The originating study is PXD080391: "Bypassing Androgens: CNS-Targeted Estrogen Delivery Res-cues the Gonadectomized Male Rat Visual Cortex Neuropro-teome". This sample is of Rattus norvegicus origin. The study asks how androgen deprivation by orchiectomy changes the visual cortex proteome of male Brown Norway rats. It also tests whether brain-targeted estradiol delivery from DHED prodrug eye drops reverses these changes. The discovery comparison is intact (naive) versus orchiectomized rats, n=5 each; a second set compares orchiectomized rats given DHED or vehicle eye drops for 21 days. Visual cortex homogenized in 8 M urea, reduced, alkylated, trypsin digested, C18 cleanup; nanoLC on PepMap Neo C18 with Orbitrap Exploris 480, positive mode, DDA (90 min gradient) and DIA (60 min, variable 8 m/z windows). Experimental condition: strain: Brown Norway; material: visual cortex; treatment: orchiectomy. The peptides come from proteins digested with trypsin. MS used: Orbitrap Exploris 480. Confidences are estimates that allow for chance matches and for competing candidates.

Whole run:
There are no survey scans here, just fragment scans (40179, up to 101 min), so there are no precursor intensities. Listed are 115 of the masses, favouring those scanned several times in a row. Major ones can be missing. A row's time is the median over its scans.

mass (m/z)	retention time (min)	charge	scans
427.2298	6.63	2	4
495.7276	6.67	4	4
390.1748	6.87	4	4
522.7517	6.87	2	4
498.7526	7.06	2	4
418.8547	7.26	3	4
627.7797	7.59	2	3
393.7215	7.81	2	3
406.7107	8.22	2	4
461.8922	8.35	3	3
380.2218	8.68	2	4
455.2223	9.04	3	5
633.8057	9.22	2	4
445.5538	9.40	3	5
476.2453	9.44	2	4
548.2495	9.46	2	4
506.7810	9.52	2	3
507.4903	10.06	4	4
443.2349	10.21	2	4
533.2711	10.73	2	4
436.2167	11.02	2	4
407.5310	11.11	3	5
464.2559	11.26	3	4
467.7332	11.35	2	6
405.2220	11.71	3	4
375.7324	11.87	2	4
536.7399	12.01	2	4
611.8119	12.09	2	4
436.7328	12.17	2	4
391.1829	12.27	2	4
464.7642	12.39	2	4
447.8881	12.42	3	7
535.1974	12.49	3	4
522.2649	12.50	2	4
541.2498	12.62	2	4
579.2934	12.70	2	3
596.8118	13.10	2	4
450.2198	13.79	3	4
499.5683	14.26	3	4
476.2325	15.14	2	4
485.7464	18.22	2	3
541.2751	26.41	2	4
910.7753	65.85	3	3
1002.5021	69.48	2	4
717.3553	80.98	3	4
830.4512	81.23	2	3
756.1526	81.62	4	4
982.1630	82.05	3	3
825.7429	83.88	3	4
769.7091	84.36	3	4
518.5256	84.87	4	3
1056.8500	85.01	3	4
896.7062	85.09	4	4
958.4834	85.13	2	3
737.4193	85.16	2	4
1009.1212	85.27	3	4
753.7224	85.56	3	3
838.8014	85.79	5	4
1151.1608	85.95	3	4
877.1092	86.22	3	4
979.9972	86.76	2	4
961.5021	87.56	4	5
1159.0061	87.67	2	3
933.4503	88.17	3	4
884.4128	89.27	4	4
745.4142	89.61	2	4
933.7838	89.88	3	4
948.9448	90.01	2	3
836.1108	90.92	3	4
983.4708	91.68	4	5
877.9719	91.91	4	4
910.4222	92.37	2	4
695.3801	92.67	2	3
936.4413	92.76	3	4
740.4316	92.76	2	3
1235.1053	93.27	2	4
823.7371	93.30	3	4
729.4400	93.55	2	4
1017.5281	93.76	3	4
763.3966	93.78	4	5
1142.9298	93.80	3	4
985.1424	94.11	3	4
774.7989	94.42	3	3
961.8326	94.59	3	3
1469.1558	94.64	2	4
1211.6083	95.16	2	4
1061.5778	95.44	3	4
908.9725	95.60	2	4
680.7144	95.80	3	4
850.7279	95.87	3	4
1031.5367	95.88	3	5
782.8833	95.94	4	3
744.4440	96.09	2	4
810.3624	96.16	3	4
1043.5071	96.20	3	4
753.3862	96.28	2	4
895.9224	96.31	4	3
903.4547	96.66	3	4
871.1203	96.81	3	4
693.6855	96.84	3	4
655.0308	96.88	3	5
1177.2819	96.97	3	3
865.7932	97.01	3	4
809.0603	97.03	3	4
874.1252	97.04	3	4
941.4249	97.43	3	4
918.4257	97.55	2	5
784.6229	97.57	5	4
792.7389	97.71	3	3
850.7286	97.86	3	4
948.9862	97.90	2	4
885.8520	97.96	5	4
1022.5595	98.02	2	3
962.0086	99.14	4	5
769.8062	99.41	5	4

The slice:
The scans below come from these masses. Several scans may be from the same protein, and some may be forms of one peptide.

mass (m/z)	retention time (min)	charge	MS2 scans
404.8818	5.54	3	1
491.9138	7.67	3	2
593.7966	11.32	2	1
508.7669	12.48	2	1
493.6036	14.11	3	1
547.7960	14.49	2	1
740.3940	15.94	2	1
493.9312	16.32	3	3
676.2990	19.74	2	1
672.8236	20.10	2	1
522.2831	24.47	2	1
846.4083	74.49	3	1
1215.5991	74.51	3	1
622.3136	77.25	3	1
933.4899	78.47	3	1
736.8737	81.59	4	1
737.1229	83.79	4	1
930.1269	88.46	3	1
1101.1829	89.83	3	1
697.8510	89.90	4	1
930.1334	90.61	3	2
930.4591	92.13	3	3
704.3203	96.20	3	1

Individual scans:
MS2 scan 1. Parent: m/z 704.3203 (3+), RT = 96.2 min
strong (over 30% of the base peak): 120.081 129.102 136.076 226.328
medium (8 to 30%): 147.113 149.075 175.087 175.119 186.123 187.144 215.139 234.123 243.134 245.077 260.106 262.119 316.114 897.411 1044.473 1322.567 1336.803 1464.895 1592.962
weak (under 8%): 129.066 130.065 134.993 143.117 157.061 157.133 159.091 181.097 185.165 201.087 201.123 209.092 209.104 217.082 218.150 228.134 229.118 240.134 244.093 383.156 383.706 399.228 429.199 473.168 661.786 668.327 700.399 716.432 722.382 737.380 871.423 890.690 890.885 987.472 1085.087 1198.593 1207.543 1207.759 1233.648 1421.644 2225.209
Marked peaks:
ion	m/z
imm(F)	120.08
y1-H2O	129.10
imm(Y)	136.08
y1	147.11
y2-NH3	201.12
y2	218.15
a2	234.12
b2	262.12
int DEA	316.11
int DEAL	429.20
y10++	661.79
y6	737.38
y7	897.41
y8	1044.47
y9	1207.54
y10	1322.57
y11	1421.64
Putative IDs: {"NFDEALVDYFC(+57.02)DEFKAK": "99%"}

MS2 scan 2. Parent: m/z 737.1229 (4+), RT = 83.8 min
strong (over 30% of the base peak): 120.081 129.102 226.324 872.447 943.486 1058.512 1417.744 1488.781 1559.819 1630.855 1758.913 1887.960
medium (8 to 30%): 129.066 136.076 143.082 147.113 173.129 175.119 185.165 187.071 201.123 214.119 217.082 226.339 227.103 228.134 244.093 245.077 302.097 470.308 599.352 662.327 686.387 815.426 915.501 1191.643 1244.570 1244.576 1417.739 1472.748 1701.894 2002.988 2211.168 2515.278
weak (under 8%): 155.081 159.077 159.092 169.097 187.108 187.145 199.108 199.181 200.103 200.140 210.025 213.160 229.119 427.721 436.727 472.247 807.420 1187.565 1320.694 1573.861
Marked peaks:
ion	m/z
imm(F)	120.08
int GA	129.07
int AA	143.08
int SA	159.08
int AP	169.10
int LS-CO	173.13
y1	175.12
int EG	187.07
int PE-CO	199.11
int GAA	200.10
int LS	201.12
int AAA	214.12
int ES	217.08
int PE	227.10
int GAN(+0.98)	244.09
int N(+0.98)E	245.08
int N(+0.98)EG	302.10
b8-H2O++	427.72
b8++	436.73
b4	470.31
b9++	472.25
b5	599.35
b6	686.39
b7	815.43
b8	872.45
b9	943.49
b10	1058.51
b11	1187.57
y10	1191.64
b12	1244.58
y11	1320.69
y12	1417.74
y13	1488.78
y14	1559.82
y15	1630.86
y16	1701.89
y17	1758.91
y18	1887.96
y19	2002.99
Putative IDs: {"RLSLESEGAN(+0.98)EGAAAAPELSALEEAFRR": "99%"}

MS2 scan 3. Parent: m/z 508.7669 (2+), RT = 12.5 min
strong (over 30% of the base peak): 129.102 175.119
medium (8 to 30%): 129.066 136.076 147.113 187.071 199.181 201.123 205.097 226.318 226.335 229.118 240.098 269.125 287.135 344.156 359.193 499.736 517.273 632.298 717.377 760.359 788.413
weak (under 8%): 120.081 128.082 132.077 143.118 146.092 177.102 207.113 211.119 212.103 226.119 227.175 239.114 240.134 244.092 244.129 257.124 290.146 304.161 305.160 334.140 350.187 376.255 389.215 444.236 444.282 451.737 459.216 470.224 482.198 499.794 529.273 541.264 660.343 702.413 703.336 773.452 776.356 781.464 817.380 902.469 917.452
Marked peaks:
ion	m/z
y1-H2O	129.10
y1	147.11
a2	201.12
b2	229.12
y6-H2O++	350.19
y6++	359.19
y3	376.26
y6	717.38
y7	788.41
y8	917.45
Putative IDs: {"VEAPEDKTK": "99%"}
Likely interfering peptide: QQQDQVDR [z=2] - y1 175.12, b2 257.12, y2 290.15, y3 389.22, y4 517.27, y5 632.30, y6 760.36

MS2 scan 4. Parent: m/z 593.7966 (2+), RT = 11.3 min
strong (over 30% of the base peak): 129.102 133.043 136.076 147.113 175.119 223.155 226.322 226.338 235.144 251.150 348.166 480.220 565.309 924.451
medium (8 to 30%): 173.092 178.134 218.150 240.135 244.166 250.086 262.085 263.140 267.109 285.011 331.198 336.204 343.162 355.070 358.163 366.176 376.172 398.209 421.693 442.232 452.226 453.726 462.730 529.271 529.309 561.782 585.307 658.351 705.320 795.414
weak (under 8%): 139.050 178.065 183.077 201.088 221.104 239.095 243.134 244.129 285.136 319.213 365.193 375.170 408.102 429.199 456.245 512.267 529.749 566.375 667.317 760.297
Marked peaks:
ion	m/z
y1-H2O	129.10
imm(Y)	136.08
y1	147.11
a2	235.14
y2	244.17
b2	263.14
int VEH-H2O	348.17
int VEH	366.18
y6++	398.21
y7-H2O++	453.73
y7++	462.73
y8++	512.27
y4	529.31
y5	658.35
y6	795.41
y7	924.45
Putative IDs: {"YVEHEERPK": "99%"}

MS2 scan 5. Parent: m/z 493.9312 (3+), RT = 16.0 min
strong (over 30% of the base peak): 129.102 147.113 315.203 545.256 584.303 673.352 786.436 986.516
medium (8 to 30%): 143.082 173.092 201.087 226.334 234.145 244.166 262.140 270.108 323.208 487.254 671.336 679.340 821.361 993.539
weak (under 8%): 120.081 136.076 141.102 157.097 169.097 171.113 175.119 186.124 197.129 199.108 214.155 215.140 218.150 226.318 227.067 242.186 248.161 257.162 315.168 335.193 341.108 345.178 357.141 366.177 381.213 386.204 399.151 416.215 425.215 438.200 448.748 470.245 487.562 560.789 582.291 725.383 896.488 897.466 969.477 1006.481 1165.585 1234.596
Marked peaks:
ion	m/z
y1-H2O	129.10
b2	143.08
y1	147.11
y2	218.15
int PGD	270.11
int AN(+0.98)K	315.17
y3	315.20
int PPK	323.21
int N(+0.98)KT	345.18
int SPGD	357.14
b4	386.20
int AN(+0.98)KT	416.22
int PGDPA	438.20
b9++	448.75
b5	487.25
int PKSPGD	582.29
b6	584.30
y7	671.34
b9	896.49
b10	993.54
b12	1165.59
Putative IDs: {"AAN(+0.98)KTPPKSPGDPAK": "95%"}

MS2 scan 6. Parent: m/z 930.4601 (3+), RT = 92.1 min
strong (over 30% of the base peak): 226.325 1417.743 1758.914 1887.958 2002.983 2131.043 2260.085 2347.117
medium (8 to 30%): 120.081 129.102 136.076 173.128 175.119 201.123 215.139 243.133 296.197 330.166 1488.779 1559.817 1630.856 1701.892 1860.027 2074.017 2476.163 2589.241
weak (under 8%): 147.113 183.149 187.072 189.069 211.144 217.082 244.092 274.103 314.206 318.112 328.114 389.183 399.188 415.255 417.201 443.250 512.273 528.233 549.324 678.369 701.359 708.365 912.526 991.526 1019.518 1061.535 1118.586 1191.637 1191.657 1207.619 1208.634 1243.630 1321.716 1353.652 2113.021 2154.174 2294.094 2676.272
Compared with scan 2, this peptide measures about 156.10 Da lighter. Recurring here: that scan's y12, y13, y14, y15, y16, y17, y18 and y19. Moved by the same mass: scan 2's b4 to 314.21 (b3 here), b5 to 443.25 (b4 here).
Marked peaks:
ion	m/z
imm(F)	120.08
a2	173.13
y1	175.12
int EG	187.07
b2	201.12
int LE-CO	215.14
int ES	217.08
int LE	243.13
int GAN(+0.98)	244.09
int SEG	274.10
b3-H2O	296.20
b3	314.21
int SLE	330.17
a4	415.26
int SLES	417.20
b4	443.25
b5-H2O	512.27
y4	549.32
y5	678.37
y8	991.53
y9-NH3	1061.54
y10	1191.66
y12	1417.74
y13	1488.78
y14	1559.82
y15	1630.86
y16	1701.89
y17	1758.91
y18	1887.96
y19	2002.98
y20	2074.02
y21-H2O	2113.02
y21	2131.04
y22	2260.09
y23	2347.12
y24	2476.16
y25	2589.24
y26	2676.27
Putative IDs: {"LSLESEGAN(+0.98)EGAAAAPELSALEEAFRR": "85%", "another sequence or form": "15%"}

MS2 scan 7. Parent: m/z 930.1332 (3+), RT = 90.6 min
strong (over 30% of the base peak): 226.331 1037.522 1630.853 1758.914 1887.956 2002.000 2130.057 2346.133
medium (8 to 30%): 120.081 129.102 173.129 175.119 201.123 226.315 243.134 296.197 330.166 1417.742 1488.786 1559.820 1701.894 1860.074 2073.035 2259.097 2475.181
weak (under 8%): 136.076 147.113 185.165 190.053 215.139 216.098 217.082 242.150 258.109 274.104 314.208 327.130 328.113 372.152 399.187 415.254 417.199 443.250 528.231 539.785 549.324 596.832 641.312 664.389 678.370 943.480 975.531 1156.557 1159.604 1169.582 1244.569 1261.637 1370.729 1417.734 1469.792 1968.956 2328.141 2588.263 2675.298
Relative to scan 6, this peptide measures about 0.98 Da lighter. Shared peaks include scan 6's y5, y12, y13, y14, y15, y16, y17 and y18. Shifted by that mass: scan 6's y19 to 2002.00, y20 to 2073.04, y21 to 2130.06, y22 to 2259.10, y23 to 2346.13.
Marked peaks:
ion	m/z
imm(F)	120.08
a2	173.13
y1	175.12
b2	201.12
int LE-CO	215.14
int ES	217.08
int LE	243.13
int EGA	258.11
int SEG	274.10
b3-H2O	296.20
b3	314.21
int SLE	330.17
int EGAN	372.15
a4	415.25
int SLES	417.20
b4	443.25
y9++	539.79
y4	549.32
b6-H2O	641.31
y5	678.37
y12	1417.74
y13	1488.79
y14	1559.82
y15	1630.85
y16	1701.89
y17	1758.91
y18	1887.96
y19	2002.00
y20	2073.04
y21	2130.06
y22	2259.10
y23-H2O	2328.14
y23	2346.13
y24	2475.18
y25	2588.26
y26	2675.30
Putative IDs: {"LSLESEGANEGAAAAPELSALEEAFRR": "99%"}

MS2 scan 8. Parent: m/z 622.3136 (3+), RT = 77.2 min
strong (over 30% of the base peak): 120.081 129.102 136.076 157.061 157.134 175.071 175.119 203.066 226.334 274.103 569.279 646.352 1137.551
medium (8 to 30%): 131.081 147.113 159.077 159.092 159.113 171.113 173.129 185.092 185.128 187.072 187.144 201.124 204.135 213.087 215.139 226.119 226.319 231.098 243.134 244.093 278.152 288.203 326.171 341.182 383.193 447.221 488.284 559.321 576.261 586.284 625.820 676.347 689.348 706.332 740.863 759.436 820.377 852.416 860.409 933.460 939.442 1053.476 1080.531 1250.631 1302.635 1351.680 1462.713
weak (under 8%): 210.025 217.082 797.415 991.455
Marked peaks:
ion	m/z
y1-H2O	129.10
imm(Y)	136.08
y1	147.11
y2	204.14
b3-NH3	326.17
y4	447.22
y5	576.26
b5	586.28
y6	689.35
y7	852.42
y8	939.44
y9	1053.48
Putative IDs: {"QLTQDLLNSYIENEGK": "99%"}
Likely interfering peptide: SDALETLGFLNHYQMK [z=3] - b2 203.07, b3 274.10, y2 278.15, y4 569.28, y5 706.33, y6 820.38, y7 933.46, y8 1080.53, y9 1137.55, y10 1250.63, y11 1351.68

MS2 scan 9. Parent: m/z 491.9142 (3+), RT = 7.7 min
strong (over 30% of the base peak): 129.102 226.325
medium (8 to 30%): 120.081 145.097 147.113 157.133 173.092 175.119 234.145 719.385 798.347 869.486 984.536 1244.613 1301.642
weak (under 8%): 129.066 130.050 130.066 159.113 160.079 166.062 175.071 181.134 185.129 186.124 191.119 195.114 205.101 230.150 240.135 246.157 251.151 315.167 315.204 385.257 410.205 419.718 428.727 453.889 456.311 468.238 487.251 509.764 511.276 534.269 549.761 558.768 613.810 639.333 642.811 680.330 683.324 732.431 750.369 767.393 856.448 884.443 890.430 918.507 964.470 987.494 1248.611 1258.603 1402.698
Marked peaks:
ion	m/z
y1-H2O	129.10
a2	145.10
y1	147.11
b2	173.09
y2	234.15
int GKE	315.17
y7-H2O++	419.72
y7++	428.73
y12+++	468.24
b5	487.25
y4	534.27
y9-H2O++	549.76
y9++	558.77
y10-H2O++	613.81
y11-NH3++	642.81
y6	719.39
y7	856.45
y8	987.49
y10	1244.61
y11	1301.64
y12	1402.70
Putative IDs: {"ATGKEMHGKNWSK": "99%"}

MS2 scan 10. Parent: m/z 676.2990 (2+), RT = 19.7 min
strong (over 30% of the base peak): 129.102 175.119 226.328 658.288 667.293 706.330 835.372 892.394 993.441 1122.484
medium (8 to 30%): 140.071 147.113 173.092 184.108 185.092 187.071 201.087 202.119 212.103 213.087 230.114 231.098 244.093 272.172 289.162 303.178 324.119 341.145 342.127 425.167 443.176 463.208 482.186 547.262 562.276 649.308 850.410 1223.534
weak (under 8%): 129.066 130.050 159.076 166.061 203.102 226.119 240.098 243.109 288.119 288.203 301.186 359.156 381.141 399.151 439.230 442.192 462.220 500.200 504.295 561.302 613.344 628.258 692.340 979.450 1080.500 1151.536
Marked peaks:
ion	m/z
int TG	159.08
y1	175.12
int GE	187.07
a2	202.12
int TE-CO	203.10
b2-H2O	212.10
b2-NH3	213.09
b2	230.11
int TE	231.10
int GEG	244.09
int ETG	288.12
y2	303.18
b3-H2O	341.15
b3-NH3	342.13
b3	359.16
b4-H2O	442.19
b4-NH3	443.18
y3	463.21
b5-NH3	500.20
y4	562.28
b6-H2O	628.26
y5	649.31
precursor-H2O++	667.29
y6	706.33
y7	835.37
y8	892.39
y9	993.44
y10	1122.48
y11	1223.53
Putative IDs: {"QTETGEGSVC(+57.02)QR": "99%"}

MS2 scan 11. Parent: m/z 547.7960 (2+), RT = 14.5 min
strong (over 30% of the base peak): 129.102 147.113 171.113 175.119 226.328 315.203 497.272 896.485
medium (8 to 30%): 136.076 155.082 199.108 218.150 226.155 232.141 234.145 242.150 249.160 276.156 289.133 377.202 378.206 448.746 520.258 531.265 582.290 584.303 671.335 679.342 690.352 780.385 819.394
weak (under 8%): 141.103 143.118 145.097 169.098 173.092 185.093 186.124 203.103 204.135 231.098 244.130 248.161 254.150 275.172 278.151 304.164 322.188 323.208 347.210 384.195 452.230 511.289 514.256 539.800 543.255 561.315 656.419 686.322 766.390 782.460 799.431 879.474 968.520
Against scan 5, the neutral mass is about 385.19 Da lighter. Recurring here: scan 5's y1, y2, y3 and y7. Shifted by that mass: scan 5's b6 to 199.11 (b2 here), b9 to 511.29 (b5 here), b12 to 780.39 (b8 here).
Marked peaks:
ion	m/z
y1-H2O	129.10
y1	147.11
a2	171.11
b2	199.11
y2	218.15
y5++	244.13
b3-H2O	278.15
y3	315.20
int PPK	323.21
y9++	448.75
y10++	497.27
b5	511.29
int PKSPGD	582.29
y6	584.30
y7	671.34
b8	780.39
y8	799.43
y9	896.49
Putative IDs: {"TPPKSPGDPAK": "99%"}

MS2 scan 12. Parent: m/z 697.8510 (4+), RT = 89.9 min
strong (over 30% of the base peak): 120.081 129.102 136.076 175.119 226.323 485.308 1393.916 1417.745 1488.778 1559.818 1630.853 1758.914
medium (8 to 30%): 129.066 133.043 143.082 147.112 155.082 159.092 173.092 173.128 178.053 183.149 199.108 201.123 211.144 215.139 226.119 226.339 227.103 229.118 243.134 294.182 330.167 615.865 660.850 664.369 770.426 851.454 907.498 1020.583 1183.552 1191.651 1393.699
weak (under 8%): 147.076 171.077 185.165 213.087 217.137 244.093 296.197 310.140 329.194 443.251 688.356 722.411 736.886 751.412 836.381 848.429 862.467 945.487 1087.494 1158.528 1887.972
Same neutral mass as scan 7, in a different charge state. Shared peaks include that scan's b4, y1, y12, y13, y14, y15, y17 and y18.
Marked peaks:
ion	m/z
imm(F)	120.08
int GA	129.07
int AA	143.08
a2	173.13
y1	175.12
int PE-CO	199.11
b2	201.12
int LE-CO	215.14
int PE	227.10
int LE	243.13
int NE	244.09
b3-H2O	296.20
int SLE	330.17
b4	443.25
y11++	660.85
y16++	851.45
b11	1087.49
b12	1158.53
y10	1191.65
y12	1417.75
y13	1488.78
y14	1559.82
y15	1630.85
y17	1758.91
y18	1887.97
Putative IDs: {"LSLESEGANEGAAAAPELSALEEAFRR": "90%"}

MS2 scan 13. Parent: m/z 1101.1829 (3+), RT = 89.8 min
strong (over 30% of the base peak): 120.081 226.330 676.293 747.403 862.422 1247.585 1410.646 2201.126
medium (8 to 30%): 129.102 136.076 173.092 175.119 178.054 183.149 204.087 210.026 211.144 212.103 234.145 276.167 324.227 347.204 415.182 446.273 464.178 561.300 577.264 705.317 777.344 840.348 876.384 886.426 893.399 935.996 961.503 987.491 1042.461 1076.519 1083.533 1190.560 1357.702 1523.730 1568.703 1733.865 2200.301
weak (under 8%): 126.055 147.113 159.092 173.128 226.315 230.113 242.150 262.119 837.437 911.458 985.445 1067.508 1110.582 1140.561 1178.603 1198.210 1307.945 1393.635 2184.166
Marked peaks:
ion	m/z
imm(F)	120.08
imm(Y)	136.08
int AT	173.09
y1	175.12
int PL-CO	183.15
int PL	211.14
int NP	212.10
int LQ	242.15
int FN	262.12
y2	276.17
int PLI	324.23
y3	347.20
int PSTE	415.18
y4	446.27
b4	464.18
y5	561.30
b5	577.26
int PSTEFN	676.29
b6	705.32
y7	747.40
y8	862.42
b8-NH3	876.38
b8	893.40
y9	961.50
y10	1076.52
y11	1190.56
y12	1247.59
y13-NH3	1393.64
y13	1410.65
y14	1523.73
b14	1568.70
y16	1733.87
Putative IDs: {"FSNDLQSTPSTEFNPLIYGNDVDSVDVATR": "99%"}

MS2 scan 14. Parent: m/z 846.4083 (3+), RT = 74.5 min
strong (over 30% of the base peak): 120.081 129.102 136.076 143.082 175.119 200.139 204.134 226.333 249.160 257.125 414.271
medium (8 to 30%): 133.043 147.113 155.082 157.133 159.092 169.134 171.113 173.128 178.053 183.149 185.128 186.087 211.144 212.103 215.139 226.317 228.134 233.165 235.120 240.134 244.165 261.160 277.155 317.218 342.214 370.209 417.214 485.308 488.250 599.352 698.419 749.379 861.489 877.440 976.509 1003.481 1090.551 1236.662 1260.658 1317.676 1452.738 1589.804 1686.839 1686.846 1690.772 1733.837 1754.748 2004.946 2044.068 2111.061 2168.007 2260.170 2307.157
Marked peaks:
ion	m/z
imm(F)	120.08
y1-H2O	129.10
imm(C(cam))	133.04
imm(Y)	136.08
b2	143.08
y1	147.11
int IG	171.11
int PI-CO	183.15
int AN	186.09
int NL-CO	200.14
y2	204.13
int PI	211.14
int NL	228.13
int PH	235.12
int LY-CO	249.16
b3	257.13
int LY	277.16
y3	317.22
a4	342.21
b4	370.21
y4	414.27
y5	485.31
y6	599.35
y7	698.42
y8	861.49
y9	976.51
y11	1236.66
y13	1452.74
y14	1589.80
y15	1686.85
y18	2004.95
y19	2168.01
Putative IDs: {"AANLYAC(+57.02)SPHSEFLDYVNAPIGK": "99%"}
Likely interfering peptide: LFIGGLNVQTSESGLR [z=2] - y1 175.12, b2 261.16, y7 749.38, y8 877.44, y10 1090.55, y12 1260.66, y13 1317.68

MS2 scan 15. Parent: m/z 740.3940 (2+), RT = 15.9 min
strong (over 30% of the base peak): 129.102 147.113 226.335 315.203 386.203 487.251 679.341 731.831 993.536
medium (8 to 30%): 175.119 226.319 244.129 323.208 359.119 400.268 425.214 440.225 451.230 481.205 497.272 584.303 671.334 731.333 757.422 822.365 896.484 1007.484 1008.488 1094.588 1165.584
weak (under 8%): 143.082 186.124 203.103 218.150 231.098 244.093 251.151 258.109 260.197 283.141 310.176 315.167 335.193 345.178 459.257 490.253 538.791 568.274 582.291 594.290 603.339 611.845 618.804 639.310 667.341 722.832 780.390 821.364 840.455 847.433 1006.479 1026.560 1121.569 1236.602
The same neutral mass as scan 5, in a different charge state and at about the same time. The peaks in common include that scan's b6, b9, b10, b12, y1, y2, y3 and y7.
Marked peaks:
ion	m/z
y1-H2O	129.10
b2	143.08
y1	147.11
y2	218.15
int N(+0.98)K	244.13
b3	258.11
int AN(+0.98)K	315.17
y3	315.20
int PPK	323.21
int N(+0.98)KT	345.18
b4	386.20
a5	459.26
b5	487.25
b10++	497.27
y11-H2O++	538.79
int PKSPGD	582.29
b6	584.30
y12++	611.85
b14++	667.34
y7	671.33
b9	896.48
b10	993.54
y11	1094.59
b12	1165.58
Putative IDs: {"AAN(+0.98)KTPPKSPGDPAK": "99%"}

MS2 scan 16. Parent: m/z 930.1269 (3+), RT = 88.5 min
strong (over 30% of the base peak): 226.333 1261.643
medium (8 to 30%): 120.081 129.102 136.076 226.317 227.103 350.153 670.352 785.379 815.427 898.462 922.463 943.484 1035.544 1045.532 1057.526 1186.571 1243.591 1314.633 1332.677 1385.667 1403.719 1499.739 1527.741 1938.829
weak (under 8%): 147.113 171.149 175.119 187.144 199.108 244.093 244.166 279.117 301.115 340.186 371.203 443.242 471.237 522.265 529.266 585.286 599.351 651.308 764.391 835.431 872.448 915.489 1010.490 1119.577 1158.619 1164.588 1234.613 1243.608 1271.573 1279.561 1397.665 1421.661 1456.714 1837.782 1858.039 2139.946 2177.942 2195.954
Compared with scan 2, this peptide measures about 157.10 Da lighter. Recurring here: scan 2's b5, b7, b8, b9 and y1.
Marked peaks:
ion	m/z
imm(F)	120.08
y1	175.12
int PE-CO	199.11
int PE	227.10
int NE	244.09
int NEG	301.12
int PEL	340.19
y4	522.27
b10++	529.27
b5	599.35
y5	651.31
y6	764.39
b7	815.43
y7	835.43
b8	872.45
y8	922.46
b9	943.48
y9	1035.54
b10	1057.53
y10	1164.59
b11	1186.57
b12	1243.59
y11	1261.64
b13	1314.63
y12	1332.68
b14	1385.67
y13	1403.72
b15	1456.71
a16	1499.74
b16	1527.74
Putative IDs: {"RLSLESEGANEGAAAAPELSALEEAFR": "99%"}
Likely interfering peptide: MFAIYDGFDGLANGQIK [z=2] - y1 147.11, b2 279.12, b3 350.15, y9 915.49, y11 1119.58, y12 1234.61, y13 1397.67

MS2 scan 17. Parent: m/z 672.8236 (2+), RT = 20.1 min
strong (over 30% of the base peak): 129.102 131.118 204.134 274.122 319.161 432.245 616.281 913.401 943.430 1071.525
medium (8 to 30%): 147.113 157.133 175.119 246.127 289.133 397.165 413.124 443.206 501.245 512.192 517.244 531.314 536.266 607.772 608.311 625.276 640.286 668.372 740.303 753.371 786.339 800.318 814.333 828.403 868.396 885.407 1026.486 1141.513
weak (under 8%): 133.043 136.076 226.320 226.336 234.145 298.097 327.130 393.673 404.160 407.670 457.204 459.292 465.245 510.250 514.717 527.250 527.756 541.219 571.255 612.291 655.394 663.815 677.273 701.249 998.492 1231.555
Marked peaks:
ion	m/z
y1-H2O	129.10
imm(C(cam))	133.04
y1	147.11
y2	204.13
a2	246.13
b2	274.12
int C(+57.02)K	289.13
int C(+57.02)H	298.10
y3	319.16
int C(+57.02)HV	397.17
int C(+57.02)KD	404.16
b6++	407.67
int DC(+57.02)H	413.12
y4	432.25
b7++	457.20
int HVID	465.25
int C(+57.02)HVI	510.25
int DC(+57.02)HV	512.19
b4	517.24
y9-NH3++	527.76
y5	531.31
y9++	536.27
int KDC(+57.02)H	541.22
b9++	571.26
y10-NH3++	607.77
y10++	616.28
precursor-H2O++	663.82
y6	668.37
b5	677.27
a6	786.34
b6	814.33
y7	828.40
a7	885.41
b7	913.40
y8	943.43
a8	998.49
b8	1026.49
y9	1071.53
b9	1141.51
y10	1231.56
Putative IDs: {"LC(+57.02)KDC(+57.02)HVIDGK": "99%"}

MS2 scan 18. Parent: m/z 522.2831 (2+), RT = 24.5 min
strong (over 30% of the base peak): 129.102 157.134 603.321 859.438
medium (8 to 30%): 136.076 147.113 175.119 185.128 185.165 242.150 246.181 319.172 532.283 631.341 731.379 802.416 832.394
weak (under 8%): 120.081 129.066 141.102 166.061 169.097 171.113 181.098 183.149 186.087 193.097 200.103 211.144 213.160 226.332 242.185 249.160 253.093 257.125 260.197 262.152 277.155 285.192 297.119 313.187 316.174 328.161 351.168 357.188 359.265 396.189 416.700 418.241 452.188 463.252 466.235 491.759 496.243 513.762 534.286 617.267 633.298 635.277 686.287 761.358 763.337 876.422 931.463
Marked peaks:
ion	m/z
int GA	129.07
a2	157.13
int IG	171.11
y1	175.12
b2	185.13
int AN	186.09
int AQ	200.10
b3	242.15
int GAQ	257.13
y2	262.15
a4	285.19
b4	313.19
y3	319.17
int GAQA	328.16
y7-H2O++	357.19
y4	418.24
y5	532.28
y6	603.32
y7	731.38
y8	802.42
y9	859.44
Putative IDs: {"AIGAQANVGSR": "99%"}

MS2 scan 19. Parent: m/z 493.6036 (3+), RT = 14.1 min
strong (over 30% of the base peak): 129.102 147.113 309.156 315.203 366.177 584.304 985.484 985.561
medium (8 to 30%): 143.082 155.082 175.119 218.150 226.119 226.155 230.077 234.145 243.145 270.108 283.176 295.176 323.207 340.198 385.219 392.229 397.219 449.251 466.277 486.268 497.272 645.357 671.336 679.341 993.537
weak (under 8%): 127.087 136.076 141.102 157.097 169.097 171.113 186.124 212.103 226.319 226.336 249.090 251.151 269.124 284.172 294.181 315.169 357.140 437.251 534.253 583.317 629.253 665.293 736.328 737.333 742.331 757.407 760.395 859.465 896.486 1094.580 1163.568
Against scan 5, the neutral mass is about 0.98 Da lighter. Recurring here: that scan's b2, y1, y2, y3 and y7. Moved by the same mass: that scan's b4 to 385.22, b5 to 486.27, b6 to 583.32.
Marked peaks:
ion	m/z
y1-H2O	129.10
b2	143.08
y1	147.11
y2	218.15
int PGD	270.11
y3	315.20
int PPK	323.21
int SPGD	357.14
b4	385.22
b5	486.27
y10++	497.27
b6	583.32
y6	584.30
y7	671.34
y9	896.49
y10	993.54
y11	1094.58
Putative IDs: {"AANKTPPKSPGDPAK": "99%"}

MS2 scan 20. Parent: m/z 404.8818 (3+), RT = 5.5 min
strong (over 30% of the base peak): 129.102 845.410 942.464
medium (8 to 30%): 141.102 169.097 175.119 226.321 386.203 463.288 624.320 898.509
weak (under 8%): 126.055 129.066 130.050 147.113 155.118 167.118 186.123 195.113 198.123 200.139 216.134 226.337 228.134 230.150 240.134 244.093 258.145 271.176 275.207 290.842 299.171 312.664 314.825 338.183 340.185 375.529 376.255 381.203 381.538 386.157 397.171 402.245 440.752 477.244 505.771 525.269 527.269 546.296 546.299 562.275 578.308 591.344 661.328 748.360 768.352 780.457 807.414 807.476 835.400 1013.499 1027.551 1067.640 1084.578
Marked peaks:
ion	m/z
y1	175.12
b2	200.14
b3	271.18
y8+++	314.83
y10+++	381.20
y10+++ M+1	381.54
int PPSD	397.17
int PPSDK	525.27
y4	546.30
y5	661.33
y6	748.36
y7	845.41
y8	942.46
y9	1013.50
Putative IDs: {"AKAPPSDKQDR": "99%"}

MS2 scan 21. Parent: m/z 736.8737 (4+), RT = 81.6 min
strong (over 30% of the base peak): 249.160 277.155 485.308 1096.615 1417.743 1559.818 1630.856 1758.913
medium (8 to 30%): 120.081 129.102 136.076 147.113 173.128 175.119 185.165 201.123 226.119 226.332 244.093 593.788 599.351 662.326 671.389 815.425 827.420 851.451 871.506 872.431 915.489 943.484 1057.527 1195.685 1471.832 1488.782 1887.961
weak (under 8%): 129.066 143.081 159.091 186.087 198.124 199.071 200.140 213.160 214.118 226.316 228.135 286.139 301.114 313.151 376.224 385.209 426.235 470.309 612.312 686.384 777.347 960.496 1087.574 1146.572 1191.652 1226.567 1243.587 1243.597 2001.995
Against scan 2, the neutral mass is about 1.00 Da lighter. Recurring here: that scan's y1, y10, y12, y13, y14, y15, y17 and y18. Shifted by that mass: scan 2's b10 to 1057.53, b12 to 1243.59, y19 to 2002.00.
Marked peaks:
ion	m/z
imm(F)	120.08
int GA	129.07
int AA	143.08
int LS-CO	173.13
y1	175.12
int AN	186.09
int LS	201.12
int AAA	214.12
int NE	244.09
int NEG	301.11
b4	470.31
b11++	593.79
b5	599.35
b6	686.38
b7	815.43
y16++	851.45
a9	915.49
b9	943.48
b10	1057.53
y10	1191.65
b12-NH3	1226.57
b12	1243.59
y12	1417.74
y13	1488.78
y14	1559.82
y15	1630.86
y17	1758.91
y18	1887.96
y19	2002.00
Putative IDs: {"RLSLESEGANEGAAAAPELSALEEAFRR": "99%"}
Likely interfering peptide: LYVPQSLWPQIK [z=2] - y1 147.11, b2 277.16, b3 376.22, y4 485.31, y5 671.39, y7 871.51, y9 1096.62, y10 1195.69

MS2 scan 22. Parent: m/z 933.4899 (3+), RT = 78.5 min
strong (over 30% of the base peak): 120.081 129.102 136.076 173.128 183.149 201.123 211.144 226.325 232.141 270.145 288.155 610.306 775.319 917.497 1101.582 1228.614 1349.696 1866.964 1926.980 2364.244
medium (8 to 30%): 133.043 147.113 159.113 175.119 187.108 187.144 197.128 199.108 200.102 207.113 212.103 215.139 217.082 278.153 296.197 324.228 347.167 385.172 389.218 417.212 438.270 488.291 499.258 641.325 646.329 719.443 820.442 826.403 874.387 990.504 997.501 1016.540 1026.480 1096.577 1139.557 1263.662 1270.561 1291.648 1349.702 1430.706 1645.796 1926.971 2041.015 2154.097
Marked peaks:
ion	m/z
imm(F)	120.08
a2	173.13
y1	175.12
int PI-CO	183.15
b2	201.12
int PI	211.14
int NP	212.10
y2	232.14
b3-H2O	270.15
b3	288.16
int PIL	324.23
b4-H2O	417.21
int PILN	438.27
y6	610.31
y8	820.44
y9	917.50
y11	1101.58
y14	1430.71
y16	1645.80
y19	1926.98
y20	2041.02
y21	2154.10
y23	2364.24
Putative IDs: {"SLSFPILNPALSQSNQPSPPLPGSHGR": "99%"}

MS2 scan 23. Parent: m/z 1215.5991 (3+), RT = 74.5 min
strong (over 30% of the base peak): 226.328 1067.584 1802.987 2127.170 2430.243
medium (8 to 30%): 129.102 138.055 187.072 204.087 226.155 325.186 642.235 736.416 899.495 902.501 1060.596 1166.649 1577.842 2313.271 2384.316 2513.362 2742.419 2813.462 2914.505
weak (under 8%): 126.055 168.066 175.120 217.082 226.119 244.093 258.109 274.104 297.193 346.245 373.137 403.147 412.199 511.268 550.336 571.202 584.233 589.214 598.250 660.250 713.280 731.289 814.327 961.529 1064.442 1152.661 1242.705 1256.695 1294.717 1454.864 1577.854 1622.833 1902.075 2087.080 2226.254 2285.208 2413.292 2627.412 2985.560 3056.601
Marked peaks:
ion	m/z
y1	175.12
int EG	187.07
b2	217.08
int PGA	226.12
int PK	226.16
int GEG	244.09
int GEA	258.11
b3	274.10
int QVP	325.19
int EGEG	373.14
b4	403.15
int PWQ	412.20
int PWQV	511.27
int PGAVPK	550.34
b6-H2O	571.20
b6	589.21
b7-H2O	642.24
b7	660.25
b8-H2O	713.28
b8	731.29
int PKPWQV	736.42
b9-H2O	814.33
y8	899.50
y10	1067.58
y11	1166.65
y25++	1256.70
y12	1294.72
y14	1577.84
y16	1802.99
y17	1902.08
y20	2127.17
y21	2226.25
y22	2313.27
y23	2384.32
y26	2627.41
y27	2742.42
y28	2813.46
y29	2914.51
y30	2985.56
y31	3056.60
Putative IDs: {"SEGEGEAATADDGAASVPGAVPKPWQVPAPASEVQIR": "99%"}

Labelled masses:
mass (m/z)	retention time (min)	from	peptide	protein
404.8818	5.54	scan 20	AKAPPSDKQDR	Hspa4l
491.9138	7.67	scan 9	ATGKEMHGKNWSK	Tppp
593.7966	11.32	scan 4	YVEHEERPK	Hspa4l
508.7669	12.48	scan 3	VEAPEDKTK	Hspa4l
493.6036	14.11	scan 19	AANKTPPKSPGDPAK	Tppp
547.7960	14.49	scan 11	TPPKSPGDPAK	Tppp
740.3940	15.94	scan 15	AAN(+0.98)KTPPKSPGDPAK	Tppp
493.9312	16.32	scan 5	AAN(+0.98)KTPPKSPGDPAK	Tppp
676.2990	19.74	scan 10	QTETGEGSVC(+57.02)QR	Madd
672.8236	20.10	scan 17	LC(+57.02)KDC(+57.02)HVIDGK	Tppp
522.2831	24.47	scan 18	AIGAQANVGSR	Babam1
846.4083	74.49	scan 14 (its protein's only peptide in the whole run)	AANLYAC(+57.02)SPHSEFLDYVNAPIGK	Adhfe1 (rests on one peptide)
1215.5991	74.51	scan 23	SEGEGEAATADDGAASVPGAVPKPWQVPAPASEVQIR	Babam1
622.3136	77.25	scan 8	QLTQDLLNSYIENEGK	Hspa4l
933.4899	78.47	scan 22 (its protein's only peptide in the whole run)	SLSFPILNPALSQSNQPSPPLPGSHGR	Rnf214 (rests on one peptide)
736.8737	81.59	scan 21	RLSLESEGANEGAAAAPELSALEEAFRR	Tppp
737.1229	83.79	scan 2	RLSLESEGAN(+0.98)EGAAAAPELSALEEAFRR	Tppp
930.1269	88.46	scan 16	RLSLESEGANEGAAAAPELSALEEAFR	Tppp
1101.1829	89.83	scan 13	FSNDLQSTPSTEFNPLIYGNDVDSVDVATR	Madd
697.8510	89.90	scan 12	LSLESEGANEGAAAAPELSALEEAFRR	Tppp
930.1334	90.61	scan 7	LSLESEGANEGAAAAPELSALEEAFRR	Tppp
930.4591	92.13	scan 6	LSLESEGAN(+0.98)EGAAAAPELSALEEAFRR	Tppp
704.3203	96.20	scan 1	NFDEALVDYFC(+57.02)DEFKAK	Hspa4l

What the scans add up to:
- Scans 1, 3, 4, 8 and 20: 5 peptides of Heat shock 70 kDa protein 4L (Hspa4l, F7F2F3). These scans cover residues 414-430, 736-746, 770-785, 871-879 and 972-980 of its 1017 residues.
- Scans 2, 5, 6, 7, 9, 11, 12, 15, 16, 17, 19 and 21: 7 peptides of Tubulin polymerization-promoting protein (Tppp, D3ZQL7). These scans cover residues 11-25, 29-56 and 65-88 of its 218 residues.
- Scans 10 and 13: 2 peptides of MAP kinase-activating death domain protein (Madd, O08873). These scans cover residues 460-489 and 754-765 of its 1602 residues.
- Scans 18 and 23: 2 peptides of BRISC and BRCA1-A complex member 1 (Babam1, Q5XIJ6). These scans cover residues 43-90 of its 334 residues.